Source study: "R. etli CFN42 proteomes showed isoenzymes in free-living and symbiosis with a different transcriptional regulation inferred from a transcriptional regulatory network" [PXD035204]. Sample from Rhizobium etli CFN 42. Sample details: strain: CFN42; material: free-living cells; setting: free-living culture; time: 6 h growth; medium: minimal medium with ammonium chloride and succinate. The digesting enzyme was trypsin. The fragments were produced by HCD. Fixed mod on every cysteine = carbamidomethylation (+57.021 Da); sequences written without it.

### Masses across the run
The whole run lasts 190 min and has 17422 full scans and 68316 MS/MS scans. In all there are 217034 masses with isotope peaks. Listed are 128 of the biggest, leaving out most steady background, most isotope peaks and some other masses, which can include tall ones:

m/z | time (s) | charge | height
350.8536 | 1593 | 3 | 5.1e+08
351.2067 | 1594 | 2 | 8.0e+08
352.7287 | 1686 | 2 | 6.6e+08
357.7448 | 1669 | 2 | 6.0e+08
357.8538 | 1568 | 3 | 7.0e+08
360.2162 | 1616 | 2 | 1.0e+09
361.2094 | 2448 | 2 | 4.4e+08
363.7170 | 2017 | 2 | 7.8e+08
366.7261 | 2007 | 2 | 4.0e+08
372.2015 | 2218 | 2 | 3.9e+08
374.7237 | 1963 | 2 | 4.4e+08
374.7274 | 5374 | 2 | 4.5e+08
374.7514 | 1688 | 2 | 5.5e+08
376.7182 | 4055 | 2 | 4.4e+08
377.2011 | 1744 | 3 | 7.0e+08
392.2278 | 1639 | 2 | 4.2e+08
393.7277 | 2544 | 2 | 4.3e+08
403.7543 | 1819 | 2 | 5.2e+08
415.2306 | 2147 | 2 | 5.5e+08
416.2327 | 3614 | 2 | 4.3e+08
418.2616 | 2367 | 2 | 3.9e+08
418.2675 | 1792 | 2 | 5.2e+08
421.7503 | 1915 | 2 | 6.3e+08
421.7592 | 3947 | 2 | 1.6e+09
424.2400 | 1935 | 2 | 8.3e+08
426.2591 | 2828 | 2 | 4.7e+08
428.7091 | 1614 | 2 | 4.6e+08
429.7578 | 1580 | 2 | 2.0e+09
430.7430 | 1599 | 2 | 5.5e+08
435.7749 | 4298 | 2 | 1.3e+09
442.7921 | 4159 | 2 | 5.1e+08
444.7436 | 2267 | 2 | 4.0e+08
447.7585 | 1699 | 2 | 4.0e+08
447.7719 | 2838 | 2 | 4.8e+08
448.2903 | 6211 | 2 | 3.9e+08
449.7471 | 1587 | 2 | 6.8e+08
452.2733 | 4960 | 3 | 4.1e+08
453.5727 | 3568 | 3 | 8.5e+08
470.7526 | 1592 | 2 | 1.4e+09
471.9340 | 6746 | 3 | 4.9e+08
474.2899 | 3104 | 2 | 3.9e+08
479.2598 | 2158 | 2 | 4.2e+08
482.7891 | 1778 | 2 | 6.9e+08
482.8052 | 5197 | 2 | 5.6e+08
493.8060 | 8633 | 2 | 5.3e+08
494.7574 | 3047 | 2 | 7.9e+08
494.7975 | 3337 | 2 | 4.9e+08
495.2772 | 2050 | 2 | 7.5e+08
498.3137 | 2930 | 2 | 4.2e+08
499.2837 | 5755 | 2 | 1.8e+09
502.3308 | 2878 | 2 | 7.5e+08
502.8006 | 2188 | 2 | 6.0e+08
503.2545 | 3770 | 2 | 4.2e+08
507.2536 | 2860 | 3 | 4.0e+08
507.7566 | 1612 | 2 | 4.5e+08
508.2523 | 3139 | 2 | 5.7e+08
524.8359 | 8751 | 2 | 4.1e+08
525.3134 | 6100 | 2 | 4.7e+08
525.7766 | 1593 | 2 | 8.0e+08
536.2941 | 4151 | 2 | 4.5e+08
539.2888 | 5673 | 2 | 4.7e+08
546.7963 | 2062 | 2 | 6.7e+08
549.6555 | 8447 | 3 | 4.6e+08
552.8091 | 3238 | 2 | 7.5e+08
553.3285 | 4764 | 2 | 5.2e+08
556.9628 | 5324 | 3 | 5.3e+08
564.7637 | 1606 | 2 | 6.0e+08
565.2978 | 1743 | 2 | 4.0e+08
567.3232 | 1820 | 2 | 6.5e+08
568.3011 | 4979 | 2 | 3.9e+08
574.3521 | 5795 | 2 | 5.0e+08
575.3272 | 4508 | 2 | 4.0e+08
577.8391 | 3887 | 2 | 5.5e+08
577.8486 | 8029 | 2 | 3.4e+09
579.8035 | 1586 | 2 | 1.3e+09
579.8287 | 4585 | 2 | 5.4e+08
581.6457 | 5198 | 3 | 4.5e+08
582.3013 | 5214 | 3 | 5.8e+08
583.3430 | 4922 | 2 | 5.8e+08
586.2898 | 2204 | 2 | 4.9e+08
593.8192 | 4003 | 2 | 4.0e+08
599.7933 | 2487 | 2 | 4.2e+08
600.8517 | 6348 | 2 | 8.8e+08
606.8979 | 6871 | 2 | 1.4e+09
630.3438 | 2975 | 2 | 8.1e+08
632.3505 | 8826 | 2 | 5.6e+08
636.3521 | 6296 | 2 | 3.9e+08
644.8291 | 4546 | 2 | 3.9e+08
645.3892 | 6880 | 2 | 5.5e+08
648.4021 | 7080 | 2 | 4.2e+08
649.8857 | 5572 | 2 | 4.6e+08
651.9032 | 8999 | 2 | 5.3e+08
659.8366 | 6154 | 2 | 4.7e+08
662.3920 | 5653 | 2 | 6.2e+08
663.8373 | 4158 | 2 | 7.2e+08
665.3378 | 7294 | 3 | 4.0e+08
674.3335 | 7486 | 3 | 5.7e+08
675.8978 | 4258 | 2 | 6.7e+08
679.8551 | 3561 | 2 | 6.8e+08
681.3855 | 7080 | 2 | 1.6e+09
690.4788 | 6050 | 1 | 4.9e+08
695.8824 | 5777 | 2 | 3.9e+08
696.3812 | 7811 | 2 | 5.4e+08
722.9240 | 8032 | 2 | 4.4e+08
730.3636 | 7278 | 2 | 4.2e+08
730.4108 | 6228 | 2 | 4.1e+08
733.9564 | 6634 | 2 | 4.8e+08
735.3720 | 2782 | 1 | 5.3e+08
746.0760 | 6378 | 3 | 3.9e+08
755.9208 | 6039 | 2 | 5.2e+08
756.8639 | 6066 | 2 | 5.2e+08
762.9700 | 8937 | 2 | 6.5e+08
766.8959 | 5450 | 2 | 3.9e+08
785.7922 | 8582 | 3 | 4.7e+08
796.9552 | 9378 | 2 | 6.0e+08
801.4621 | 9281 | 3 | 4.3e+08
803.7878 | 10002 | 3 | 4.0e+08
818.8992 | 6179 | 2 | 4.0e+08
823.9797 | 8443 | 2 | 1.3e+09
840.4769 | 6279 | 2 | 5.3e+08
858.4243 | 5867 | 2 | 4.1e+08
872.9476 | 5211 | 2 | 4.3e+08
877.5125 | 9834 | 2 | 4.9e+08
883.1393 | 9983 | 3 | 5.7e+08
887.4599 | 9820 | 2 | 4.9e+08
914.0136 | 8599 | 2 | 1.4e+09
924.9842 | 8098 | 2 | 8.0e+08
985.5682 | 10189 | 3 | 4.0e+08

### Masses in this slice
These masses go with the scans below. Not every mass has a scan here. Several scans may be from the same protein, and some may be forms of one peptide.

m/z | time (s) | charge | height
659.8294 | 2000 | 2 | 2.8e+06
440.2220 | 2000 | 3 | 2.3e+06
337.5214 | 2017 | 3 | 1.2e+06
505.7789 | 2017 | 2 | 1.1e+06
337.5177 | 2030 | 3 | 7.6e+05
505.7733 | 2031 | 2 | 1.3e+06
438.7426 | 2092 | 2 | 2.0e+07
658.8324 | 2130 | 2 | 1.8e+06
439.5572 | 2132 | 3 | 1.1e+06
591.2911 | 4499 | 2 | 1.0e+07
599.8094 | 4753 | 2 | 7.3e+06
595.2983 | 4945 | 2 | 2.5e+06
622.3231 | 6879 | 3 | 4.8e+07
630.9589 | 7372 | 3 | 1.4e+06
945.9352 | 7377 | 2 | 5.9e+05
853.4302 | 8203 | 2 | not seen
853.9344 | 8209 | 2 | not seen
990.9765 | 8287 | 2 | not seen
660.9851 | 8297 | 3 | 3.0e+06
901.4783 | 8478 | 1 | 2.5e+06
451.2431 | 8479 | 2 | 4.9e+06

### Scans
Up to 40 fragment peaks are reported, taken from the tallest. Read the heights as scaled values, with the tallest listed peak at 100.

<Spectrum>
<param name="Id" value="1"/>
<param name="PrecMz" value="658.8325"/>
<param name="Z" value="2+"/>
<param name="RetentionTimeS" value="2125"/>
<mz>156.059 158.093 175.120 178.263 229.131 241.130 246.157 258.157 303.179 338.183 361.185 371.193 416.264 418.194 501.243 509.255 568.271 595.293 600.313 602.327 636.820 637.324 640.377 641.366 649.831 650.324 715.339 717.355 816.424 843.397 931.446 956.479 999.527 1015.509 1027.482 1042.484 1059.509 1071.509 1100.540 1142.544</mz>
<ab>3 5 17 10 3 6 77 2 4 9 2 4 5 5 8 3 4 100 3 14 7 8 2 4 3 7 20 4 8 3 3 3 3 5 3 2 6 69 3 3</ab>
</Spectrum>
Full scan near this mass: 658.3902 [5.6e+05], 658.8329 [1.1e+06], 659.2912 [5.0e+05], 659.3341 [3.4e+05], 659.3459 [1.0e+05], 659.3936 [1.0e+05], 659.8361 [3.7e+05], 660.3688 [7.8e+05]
Peaks accounted for:
y1: 175.120
y2: 246.157
y3: 361.185
y5: 602.327
y6: 717.355
y7: 816.424
y8: 931.446
y9: 1059.509
b2: 258.157
b4: 501.243
b5: 600.313
b6: 715.339
b7: 843.397
b8: 956.479
b9: 1071.509
b10: 1142.544
y1-NH3: 158.093
y2-NH3: 229.131
y9-NH3: 1042.484
b2-NH3: 241.130
parent-H2O(2+): 649.831
parent-NH3(2+): 650.324
Leading candidate: TRQDVDQIDAR (0.99)
From: Acetyltransferase protein (RHE_CH04064, Q2K2X9)

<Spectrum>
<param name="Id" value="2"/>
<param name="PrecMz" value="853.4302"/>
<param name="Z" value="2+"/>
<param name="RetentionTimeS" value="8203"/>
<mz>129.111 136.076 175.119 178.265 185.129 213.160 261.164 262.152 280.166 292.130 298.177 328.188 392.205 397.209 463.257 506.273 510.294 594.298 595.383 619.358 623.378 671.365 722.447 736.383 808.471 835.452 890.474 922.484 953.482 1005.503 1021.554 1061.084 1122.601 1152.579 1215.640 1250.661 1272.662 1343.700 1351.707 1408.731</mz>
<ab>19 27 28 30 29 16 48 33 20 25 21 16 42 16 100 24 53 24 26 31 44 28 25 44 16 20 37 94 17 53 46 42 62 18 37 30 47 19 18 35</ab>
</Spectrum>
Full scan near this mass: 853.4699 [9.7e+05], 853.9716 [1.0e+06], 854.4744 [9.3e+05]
Peaks accounted for:
y1: 175.119
y4: 506.273
y5: 619.358
y8: 890.474
y9: 1005.503
y11: 1215.640
y12: 1272.662
y13: 1343.700
b3: 292.130
internal VDL: 328.188
internal DLPA: 397.209
imm Y: 136.076
Leading candidate: GAYAAGPLN[Deamidated]GVDLPAYR (0.99)
From: Glucose-6-phosphate 1-dehydrogenase (zwf2, Q2KAZ6)

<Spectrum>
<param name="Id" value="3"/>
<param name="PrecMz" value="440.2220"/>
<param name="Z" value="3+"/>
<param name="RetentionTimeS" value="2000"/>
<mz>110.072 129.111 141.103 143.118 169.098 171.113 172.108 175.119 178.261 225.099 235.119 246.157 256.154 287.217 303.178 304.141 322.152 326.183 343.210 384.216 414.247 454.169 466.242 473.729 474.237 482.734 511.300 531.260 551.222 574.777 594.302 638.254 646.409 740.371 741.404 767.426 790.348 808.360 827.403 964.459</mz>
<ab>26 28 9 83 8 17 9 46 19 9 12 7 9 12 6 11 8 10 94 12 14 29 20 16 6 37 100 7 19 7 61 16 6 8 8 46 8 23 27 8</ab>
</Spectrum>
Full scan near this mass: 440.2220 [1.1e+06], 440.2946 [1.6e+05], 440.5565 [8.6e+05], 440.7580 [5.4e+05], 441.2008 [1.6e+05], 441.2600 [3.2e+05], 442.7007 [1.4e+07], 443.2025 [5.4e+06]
Peaks accounted for:
y1: 175.119
y2: 246.157
y3: 343.210
y3(2+): 172.108
y4: 414.247
y5: 511.300
y5(2+): 256.154
y7: 740.371
y8: 827.403
y9: 964.459
y9(2+): 482.734
y10(2+): 531.260
y11(2+): 574.777
b2: 171.113
b8: 808.360
y3-NH3: 326.183
y9-H2O(2+): 473.729
b8-H2O: 790.348
a2: 143.118
internal PA-CO: 141.103
internal PA: 169.098
internal HS: 225.099
internal PH: 235.119
internal SPH-H2O: 304.141
internal SPH: 322.152
internal HSND: 454.169
internal PHSND: 551.222
imm H: 110.072
Leading candidate: GLSPHSNDPAPAR (0.99)
From: Heme A synthase (ctaA, Q2K9W9)

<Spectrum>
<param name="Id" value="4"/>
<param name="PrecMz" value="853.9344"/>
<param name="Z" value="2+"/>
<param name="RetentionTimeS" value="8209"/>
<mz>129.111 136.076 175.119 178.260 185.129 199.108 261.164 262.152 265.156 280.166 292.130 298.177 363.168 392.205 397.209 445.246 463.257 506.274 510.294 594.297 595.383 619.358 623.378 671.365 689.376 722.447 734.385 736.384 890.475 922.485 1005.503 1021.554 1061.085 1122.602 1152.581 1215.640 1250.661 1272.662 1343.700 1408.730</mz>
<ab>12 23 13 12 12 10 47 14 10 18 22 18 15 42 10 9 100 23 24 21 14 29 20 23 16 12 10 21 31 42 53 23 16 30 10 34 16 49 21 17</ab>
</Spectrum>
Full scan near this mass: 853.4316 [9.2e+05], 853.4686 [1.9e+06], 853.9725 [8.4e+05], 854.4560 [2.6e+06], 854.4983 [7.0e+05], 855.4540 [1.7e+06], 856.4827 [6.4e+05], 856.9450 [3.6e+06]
Peaks accounted for:
y1: 175.119
y4: 506.274
y5: 619.358
y6: 734.385
y8: 890.475
y9: 1005.503
y11: 1215.640
y12: 1272.662
y13: 1343.700
b3: 292.130
b4: 363.168
internal DLPA: 397.209
internal LPAY: 445.246
imm Y: 136.076
Leading candidate: GAYAAGPLN[Deamidated]GVDLPAYR picked at isotope +1 (0.85)
From: Glucose-6-phosphate 1-dehydrogenase (zwf2, Q2KAZ6)

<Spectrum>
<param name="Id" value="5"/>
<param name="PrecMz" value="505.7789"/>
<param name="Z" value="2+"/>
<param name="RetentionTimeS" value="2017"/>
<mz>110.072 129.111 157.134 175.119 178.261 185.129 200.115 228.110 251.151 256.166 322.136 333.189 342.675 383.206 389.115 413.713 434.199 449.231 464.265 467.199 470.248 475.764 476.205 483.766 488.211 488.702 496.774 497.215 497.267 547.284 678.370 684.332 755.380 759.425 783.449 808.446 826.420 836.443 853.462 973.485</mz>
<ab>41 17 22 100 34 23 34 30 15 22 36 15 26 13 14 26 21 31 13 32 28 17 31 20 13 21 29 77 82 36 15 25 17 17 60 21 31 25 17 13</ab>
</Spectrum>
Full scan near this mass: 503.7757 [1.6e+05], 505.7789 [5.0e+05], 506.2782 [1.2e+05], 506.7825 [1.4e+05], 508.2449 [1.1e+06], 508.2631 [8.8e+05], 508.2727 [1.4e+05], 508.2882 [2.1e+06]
Peaks accounted for:
y1: 175.119
y4: 434.199
y5: 547.284
y6(2+): 342.675
y7: 755.380
y8: 826.420
y8(2+): 413.713
y9(2+): 449.231
b2: 185.129
b3: 256.166
b5: 464.265
a2: 157.134
internal HL: 251.151
imm H: 110.072
Leading candidate: IAAAHLSGDR (0.90)
From: Nitrite reductase [NAD(P)H], large subunit protein (nirB, Q2K9A9)

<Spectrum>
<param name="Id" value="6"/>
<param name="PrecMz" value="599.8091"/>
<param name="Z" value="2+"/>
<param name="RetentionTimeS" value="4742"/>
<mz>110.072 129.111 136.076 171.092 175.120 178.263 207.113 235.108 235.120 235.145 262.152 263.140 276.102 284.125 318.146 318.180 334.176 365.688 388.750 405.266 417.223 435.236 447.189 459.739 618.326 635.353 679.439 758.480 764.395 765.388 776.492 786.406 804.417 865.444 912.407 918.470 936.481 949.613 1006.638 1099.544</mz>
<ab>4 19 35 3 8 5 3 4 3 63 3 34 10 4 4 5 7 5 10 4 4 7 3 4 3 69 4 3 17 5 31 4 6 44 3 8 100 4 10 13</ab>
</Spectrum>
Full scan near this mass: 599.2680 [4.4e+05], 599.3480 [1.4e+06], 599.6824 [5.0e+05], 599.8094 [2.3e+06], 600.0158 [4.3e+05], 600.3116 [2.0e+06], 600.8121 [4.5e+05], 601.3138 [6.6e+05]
Peaks accounted for:
y1: 175.120
y2: 262.152
y5: 635.353
y5(2+): 318.180
y6: 764.395
y7: 865.444
y8: 936.481
y9: 1099.544
b2: 263.140
b3: 334.176
y5-NH3: 618.326
y8-H2O: 918.470
y8-H2O(2+): 459.739
a2: 235.145
internal YA-CO: 207.113
internal YA: 235.108
imm Y: 136.076
Leading candidate: VYATEPYLSR (0.99)
From: Uncharacterized protein (RHE_CH00767, Q2KC55)

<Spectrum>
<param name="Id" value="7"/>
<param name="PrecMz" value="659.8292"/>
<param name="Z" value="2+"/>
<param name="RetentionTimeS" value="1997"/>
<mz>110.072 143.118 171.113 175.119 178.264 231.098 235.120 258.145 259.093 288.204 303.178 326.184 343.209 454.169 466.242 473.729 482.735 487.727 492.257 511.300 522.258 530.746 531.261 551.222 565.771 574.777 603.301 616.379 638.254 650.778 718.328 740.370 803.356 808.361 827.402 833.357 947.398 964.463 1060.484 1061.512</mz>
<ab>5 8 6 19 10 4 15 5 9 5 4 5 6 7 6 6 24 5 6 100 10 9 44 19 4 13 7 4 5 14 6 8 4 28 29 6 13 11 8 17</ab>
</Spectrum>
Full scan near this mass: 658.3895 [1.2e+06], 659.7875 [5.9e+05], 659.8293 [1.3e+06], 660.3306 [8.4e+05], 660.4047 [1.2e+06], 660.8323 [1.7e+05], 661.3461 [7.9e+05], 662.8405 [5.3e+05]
The same neutral mass as scan 3, in a different charge state and at about the same time. Shared peaks include that scan's y3, y5, y7, y8, y9, y9(2+), y10(2+) and y11(2+).
Peaks accounted for:
y1: 175.119
y3: 343.209
y5: 511.300
y7: 740.370
y8: 827.402
y9: 964.463
y9(2+): 482.735
y10: 1061.512
y10(2+): 531.261
y11(2+): 574.777
b2: 171.113
b3: 258.145
b5: 492.257
b8: 808.361
y3-NH3: 326.184
y9-H2O(2+): 473.729
y10-H2O(2+): 522.258
y11-H2O(2+): 565.771
a2: 143.118
internal PH: 235.120
internal HSND: 454.169
internal PHSND: 551.222
imm H: 110.072
Leading candidate: GLSPHSNDPAPAR (0.99)
From: Heme A synthase (ctaA, Q2K9W9)
Another precursor seems to contribute: EELNDDHYQR [z=2] - b2 259.093, y2 303.178, y3 466.242, y4 603.301, y5 718.328, y6 833.357, y7 947.398, y8 1060.484

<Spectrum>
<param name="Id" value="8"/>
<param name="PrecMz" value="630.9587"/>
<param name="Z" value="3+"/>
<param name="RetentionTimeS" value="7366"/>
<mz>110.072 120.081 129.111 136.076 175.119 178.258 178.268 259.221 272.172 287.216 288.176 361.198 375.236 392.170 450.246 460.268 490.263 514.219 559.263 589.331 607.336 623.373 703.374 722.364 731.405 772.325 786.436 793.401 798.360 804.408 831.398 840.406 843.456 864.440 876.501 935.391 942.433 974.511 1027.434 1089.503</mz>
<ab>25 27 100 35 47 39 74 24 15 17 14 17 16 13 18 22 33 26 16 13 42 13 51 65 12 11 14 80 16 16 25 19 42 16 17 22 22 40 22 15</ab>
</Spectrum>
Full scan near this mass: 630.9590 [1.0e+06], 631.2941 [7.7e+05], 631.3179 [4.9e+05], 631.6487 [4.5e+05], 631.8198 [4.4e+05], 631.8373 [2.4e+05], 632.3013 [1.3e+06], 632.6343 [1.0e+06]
Peaks accounted for:
y1: 175.119
y2: 361.198
y3: 460.268
y4: 607.336
y5: 722.364
y6: 793.401
y7: 864.440
b7: 798.360
b9: 1027.434
b9(2+): 514.219
imm H: 110.072
imm F: 120.081
imm Y: 136.076
Leading candidate: MPHPYTANDAADFVWR (0.99)
From: Acetyltransferase protein (RHE_CH04064, Q2K2X9)

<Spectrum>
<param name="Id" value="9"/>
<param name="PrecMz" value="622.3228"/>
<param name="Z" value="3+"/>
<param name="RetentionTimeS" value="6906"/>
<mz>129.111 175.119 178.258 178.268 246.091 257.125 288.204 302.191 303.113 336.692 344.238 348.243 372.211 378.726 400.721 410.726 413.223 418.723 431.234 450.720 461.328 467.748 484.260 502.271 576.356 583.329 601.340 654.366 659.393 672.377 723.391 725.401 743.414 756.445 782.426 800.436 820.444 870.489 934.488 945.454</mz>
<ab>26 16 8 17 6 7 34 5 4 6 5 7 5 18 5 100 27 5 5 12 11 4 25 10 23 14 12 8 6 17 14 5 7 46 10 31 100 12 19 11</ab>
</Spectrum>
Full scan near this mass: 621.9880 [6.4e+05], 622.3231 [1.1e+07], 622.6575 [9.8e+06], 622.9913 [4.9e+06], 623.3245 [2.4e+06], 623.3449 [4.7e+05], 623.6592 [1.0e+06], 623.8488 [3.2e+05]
Peaks accounted for: nothing assigned
Leading candidate: not identified

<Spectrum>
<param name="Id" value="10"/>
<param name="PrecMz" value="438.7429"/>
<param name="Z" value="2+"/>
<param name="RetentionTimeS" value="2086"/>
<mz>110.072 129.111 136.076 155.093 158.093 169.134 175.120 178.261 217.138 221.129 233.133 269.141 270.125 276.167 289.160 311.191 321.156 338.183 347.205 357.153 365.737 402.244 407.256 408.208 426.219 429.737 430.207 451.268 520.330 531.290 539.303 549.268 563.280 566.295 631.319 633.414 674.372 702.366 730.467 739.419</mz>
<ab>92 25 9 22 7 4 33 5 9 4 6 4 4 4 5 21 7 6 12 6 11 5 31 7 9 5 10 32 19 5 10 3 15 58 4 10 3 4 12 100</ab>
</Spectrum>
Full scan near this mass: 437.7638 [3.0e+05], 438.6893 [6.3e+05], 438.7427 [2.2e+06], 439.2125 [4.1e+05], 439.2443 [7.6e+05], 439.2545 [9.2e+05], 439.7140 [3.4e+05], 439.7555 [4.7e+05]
Peaks accounted for: nothing assigned
Leading candidate: not identified

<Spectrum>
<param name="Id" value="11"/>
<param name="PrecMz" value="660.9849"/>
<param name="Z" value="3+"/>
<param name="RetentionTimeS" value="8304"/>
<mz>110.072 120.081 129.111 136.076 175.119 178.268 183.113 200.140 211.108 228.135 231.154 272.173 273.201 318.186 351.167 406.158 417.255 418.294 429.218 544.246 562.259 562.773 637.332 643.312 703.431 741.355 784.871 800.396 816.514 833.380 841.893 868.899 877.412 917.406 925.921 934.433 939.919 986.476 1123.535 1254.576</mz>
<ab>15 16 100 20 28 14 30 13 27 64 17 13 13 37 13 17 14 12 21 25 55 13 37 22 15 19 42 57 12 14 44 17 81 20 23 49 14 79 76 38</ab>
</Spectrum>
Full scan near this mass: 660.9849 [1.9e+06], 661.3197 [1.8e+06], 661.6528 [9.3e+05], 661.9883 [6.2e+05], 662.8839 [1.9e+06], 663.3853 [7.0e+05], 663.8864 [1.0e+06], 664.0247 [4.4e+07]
Peaks accounted for:
y1: 175.119
y5: 637.332
y6: 800.396
y7: 986.476
y8: 1123.535
y9: 1254.576
y11(2+): 741.355
y12(2+): 784.871
y13(2+): 841.893
y14(2+): 877.412
y15(2+): 934.433
b2: 228.135
y13-NH3(2+): 833.380
y14-NH3(2+): 868.899
y15-NH3(2+): 925.921
b2-NH3: 211.108
a2: 200.140
imm H: 110.072
imm Y: 136.076
Leading candidate: LNANSNLMHWYGELYR (0.99)
From: Uncharacterized protein (RHE_CH00767, Q2KC55)

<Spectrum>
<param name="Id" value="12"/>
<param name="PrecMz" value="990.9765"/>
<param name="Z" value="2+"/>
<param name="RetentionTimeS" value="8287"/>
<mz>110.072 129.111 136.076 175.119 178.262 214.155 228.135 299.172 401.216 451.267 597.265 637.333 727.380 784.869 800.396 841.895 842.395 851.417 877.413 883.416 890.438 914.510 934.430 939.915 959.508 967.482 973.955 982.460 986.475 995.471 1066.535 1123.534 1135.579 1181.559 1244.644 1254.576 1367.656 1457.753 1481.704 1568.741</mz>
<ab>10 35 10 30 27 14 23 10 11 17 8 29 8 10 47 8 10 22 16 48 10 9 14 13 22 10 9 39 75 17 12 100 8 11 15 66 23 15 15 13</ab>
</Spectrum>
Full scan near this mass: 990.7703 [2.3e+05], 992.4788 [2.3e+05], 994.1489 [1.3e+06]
The same neutral mass as scan 11, at another charge and at about the same time. Recurring here: that scan's y6, y7, y8, y9, y12(2+), y13(2+), y14(2+) and y15(2+).
Peaks accounted for:
y1: 175.119
y3: 451.267
y5: 637.333
y6: 800.396
y7: 986.475
y8: 1123.534
y9: 1254.576
y10: 1367.656
y11: 1481.704
y12: 1568.741
y12(2+): 784.869
y13(2+): 841.895
y14(2+): 877.413
y15(2+): 934.430
b2: 228.135
b3: 299.172
b7: 727.380
b9: 995.471
b10: 1181.559
b6-NH3: 597.265
a9: 967.482
parent-NH3(2+): 982.460
imm H: 110.072
imm Y: 136.076
y13(2+) 13C: 842.395
Leading candidate: LNANSNLMHWYGELYR (0.99)
From: Uncharacterized protein (RHE_CH00767, Q2KC55)

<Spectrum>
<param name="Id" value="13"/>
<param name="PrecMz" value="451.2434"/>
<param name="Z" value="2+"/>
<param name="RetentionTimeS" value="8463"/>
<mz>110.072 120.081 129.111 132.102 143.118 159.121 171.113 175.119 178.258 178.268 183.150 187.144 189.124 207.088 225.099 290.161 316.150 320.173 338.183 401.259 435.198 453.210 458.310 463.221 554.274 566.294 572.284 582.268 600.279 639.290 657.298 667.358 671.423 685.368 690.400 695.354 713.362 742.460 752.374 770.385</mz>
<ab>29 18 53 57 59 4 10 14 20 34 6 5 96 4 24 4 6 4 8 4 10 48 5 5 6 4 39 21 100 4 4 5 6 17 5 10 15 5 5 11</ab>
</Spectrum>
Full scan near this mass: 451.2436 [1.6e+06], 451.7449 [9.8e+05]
Peaks accounted for:
y1: 132.102
y2: 189.124
b2: 225.099
b3: 338.183
b4: 453.210
b5: 600.279
b6: 713.362
b7: 770.385
y2-H2O: 171.113
b2-H2O: 207.088
b3-H2O: 320.173
b4-H2O: 435.198
b5-H2O: 582.268
b6-H2O: 695.354
b7-H2O: 752.374
a5: 572.284
a6: 685.368
internal SLD: 316.150
internal SLDF: 463.221
imm H: 110.072
imm F: 120.081
Leading candidate: HSLDFIGL (0.99)
From: Probable Xaa-Pro dipeptidase protein (RHE_CH03021, Q2K5U8)

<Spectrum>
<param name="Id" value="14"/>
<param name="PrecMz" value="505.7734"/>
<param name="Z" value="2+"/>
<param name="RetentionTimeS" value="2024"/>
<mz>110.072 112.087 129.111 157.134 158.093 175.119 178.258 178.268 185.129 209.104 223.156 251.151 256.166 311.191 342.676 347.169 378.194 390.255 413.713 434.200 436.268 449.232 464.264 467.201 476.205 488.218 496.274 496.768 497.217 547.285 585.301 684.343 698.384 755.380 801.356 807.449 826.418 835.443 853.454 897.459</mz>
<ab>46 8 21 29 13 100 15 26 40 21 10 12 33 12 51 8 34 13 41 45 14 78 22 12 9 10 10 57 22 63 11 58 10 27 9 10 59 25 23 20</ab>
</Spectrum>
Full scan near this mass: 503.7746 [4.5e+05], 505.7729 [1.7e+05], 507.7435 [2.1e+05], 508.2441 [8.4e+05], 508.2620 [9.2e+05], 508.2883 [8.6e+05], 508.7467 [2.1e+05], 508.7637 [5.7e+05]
The same precursor as scan 5 and at about the same time. The peaks in common include scan 5's y1, y4, y5, y6(2+), y7, y8, y8(2+) and y9(2+).
Peaks accounted for:
y1: 175.119
y3: 347.169
y4: 434.200
y5: 547.285
y6: 684.343
y6(2+): 342.676
y7: 755.380
y7(2+): 378.194
y8: 826.418
y8(2+): 413.713
y9: 897.459
y9(2+): 449.232
b2: 185.129
b3: 256.166
b5: 464.264
y1-NH3: 158.093
a2: 157.134
a5: 436.268
parent-H2O(2+): 496.768
internal AH: 209.104
internal HL-CO: 223.156
internal HL: 251.151
imm H: 110.072
imm R-NH3: 112.087
Leading candidate: IAAAHLSGDR (0.99)
From: Nitrite reductase [NAD(P)H], large subunit protein (nirB, Q2K9A9)
Another precursor seems to contribute: RDLAELHR [z=2] - b5 585.301, b6 698.384, b7 835.443, y7 853.454

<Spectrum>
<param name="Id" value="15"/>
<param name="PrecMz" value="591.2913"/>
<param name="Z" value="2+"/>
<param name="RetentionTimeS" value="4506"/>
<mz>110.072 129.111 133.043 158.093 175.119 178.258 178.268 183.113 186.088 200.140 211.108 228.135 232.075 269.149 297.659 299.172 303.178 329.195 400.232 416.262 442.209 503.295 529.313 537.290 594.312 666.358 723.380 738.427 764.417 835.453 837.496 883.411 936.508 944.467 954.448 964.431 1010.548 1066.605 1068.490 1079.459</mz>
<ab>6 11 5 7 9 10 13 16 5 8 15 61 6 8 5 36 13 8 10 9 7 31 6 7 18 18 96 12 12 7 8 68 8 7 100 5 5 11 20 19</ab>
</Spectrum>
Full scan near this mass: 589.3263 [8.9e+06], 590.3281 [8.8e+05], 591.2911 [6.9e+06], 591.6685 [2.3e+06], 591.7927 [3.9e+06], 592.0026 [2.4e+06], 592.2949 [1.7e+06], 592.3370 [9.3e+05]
Peaks accounted for:
y1: 175.119
y3: 303.178
y4: 416.262
y5: 503.295
y6: 666.358
y7: 723.380
y8: 883.411
y8(2+): 442.209
y9: 954.448
y10: 1068.490
b2: 228.135
b3: 299.172
y1-NH3: 158.093
b2-NH3: 211.108
a2: 200.140
internal NA: 186.088
internal AC: 232.075
imm C(cam): 133.043
Leading candidate: LNACGYSLGAR (0.99)
From: Probable Xaa-Pro dipeptidase protein (RHE_CH03021, Q2K5U8)
Another precursor seems to contribute: GSNRPLLVTAGLGHAPGR [z=3] - y3 329.195, y4 400.232, y5 537.290, y6 594.312, b7 738.427, y8 764.417, y9 835.453, b8 837.496, y10 936.508, b11 1066.605

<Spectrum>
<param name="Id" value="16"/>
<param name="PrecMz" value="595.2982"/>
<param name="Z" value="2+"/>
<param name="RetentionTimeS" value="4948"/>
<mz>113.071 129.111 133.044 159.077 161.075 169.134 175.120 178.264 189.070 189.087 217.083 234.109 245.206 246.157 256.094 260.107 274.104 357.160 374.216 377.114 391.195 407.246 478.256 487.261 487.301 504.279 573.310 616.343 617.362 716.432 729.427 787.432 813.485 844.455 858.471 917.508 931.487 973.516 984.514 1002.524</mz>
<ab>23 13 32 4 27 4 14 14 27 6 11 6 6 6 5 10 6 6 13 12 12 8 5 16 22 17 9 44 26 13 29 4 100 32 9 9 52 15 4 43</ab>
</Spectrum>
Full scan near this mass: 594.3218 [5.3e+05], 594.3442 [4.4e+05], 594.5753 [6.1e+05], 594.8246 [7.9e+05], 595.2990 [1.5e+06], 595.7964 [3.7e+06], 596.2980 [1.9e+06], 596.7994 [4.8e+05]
Peaks accounted for:
y1: 175.120
y3: 391.195
y4: 504.279
y5: 617.362
y6: 716.432
y7: 813.485
y7(2+): 407.246
y8: 973.516
y8(2+): 487.261
b2: 217.083
b3: 377.114
y8-H2O(2+): 478.256
a2: 189.087
internal CPV: 357.160
imm C(cam): 133.044
Leading candidate: TDCPVLLSER (0.99)
From: Acetyltransferase protein (RHE_CH04064, Q2K2X9)
Another precursor seems to contribute: GMASDIEIQAR [z=2] - b2 189.070, y2 246.157, b3 260.107, y3 374.216, y4 487.301, y5 616.343, y6 729.427, y7 844.455, y8 931.487, y9 1002.524

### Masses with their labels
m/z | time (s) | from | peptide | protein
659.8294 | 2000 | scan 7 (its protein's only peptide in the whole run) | GLSPHSNDPAPAR | ctaA (rests on one peptide)
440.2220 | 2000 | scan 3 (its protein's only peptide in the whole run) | GLSPHSNDPAPAR | ctaA (rests on one peptide)
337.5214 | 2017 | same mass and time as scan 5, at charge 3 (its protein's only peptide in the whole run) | IAAAHLSGDR | nirB (rests on one peptide)
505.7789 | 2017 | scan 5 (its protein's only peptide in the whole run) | IAAAHLSGDR | nirB (rests on one peptide)
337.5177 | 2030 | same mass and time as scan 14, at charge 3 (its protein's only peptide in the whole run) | IAAAHLSGDR | nirB (rests on one peptide)
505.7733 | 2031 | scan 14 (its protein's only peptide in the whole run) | IAAAHLSGDR | nirB (rests on one peptide)
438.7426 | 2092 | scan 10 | unassigned | -
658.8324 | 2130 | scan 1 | TRQDVDQIDAR | Acetyltransferase protein (Q2K2X9)
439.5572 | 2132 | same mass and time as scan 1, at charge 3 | TRQDVDQIDAR | Acetyltransferase protein (Q2K2X9)
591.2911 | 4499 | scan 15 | LNACGYSLGAR | Probable Xaa-Pro dipeptidase protein (Q2K5U8)
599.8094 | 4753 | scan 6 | VYATEPYLSR | Uncharacterized protein (Q2KC55)
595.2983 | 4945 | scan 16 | TDCPVLLSER | Acetyltransferase protein (Q2K2X9)
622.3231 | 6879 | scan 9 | unassigned | -
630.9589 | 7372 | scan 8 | MPHPYTANDAADFVWR | Acetyltransferase protein (Q2K2X9)
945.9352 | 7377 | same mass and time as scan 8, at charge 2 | MPHPYTANDAADFVWR | Acetyltransferase protein (Q2K2X9)
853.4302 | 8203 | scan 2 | GAYAAGPLN[Deamidated]GVDLPAYR | zwf2
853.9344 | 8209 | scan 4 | GAYAAGPLN[Deamidated]GVDLPAYR picked at isotope +1 | zwf2
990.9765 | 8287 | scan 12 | LNANSNLMHWYGELYR | Uncharacterized protein (Q2KC55)
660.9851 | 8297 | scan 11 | LNANSNLMHWYGELYR | Uncharacterized protein (Q2KC55)
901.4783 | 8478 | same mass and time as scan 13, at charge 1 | HSLDFIGL | Probable Xaa-Pro dipeptidase protein (Q2K5U8)
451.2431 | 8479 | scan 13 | HSLDFIGL | Probable Xaa-Pro dipeptidase protein (Q2K5U8)

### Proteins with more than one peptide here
- Scans 1, 8 and 16: 3 peptides of Acetyltransferase protein (RHE_CH04064, Q2K2X9). These scans cover residues 32-41, 71-86 and 152-162 of its 218 residues.
- Scans 6, 11 and 12: 2 peptides of Uncharacterized protein (RHE_CH00767, Q2KC55). These scans cover residues 22-37 and 131-140 of its 260 residues.
- Scans 13 and 15: 2 peptides of Probable Xaa-Pro dipeptidase protein (RHE_CH03021, Q2K5U8). These scans cover residues 307-317 and 376-383 of its 383 residues.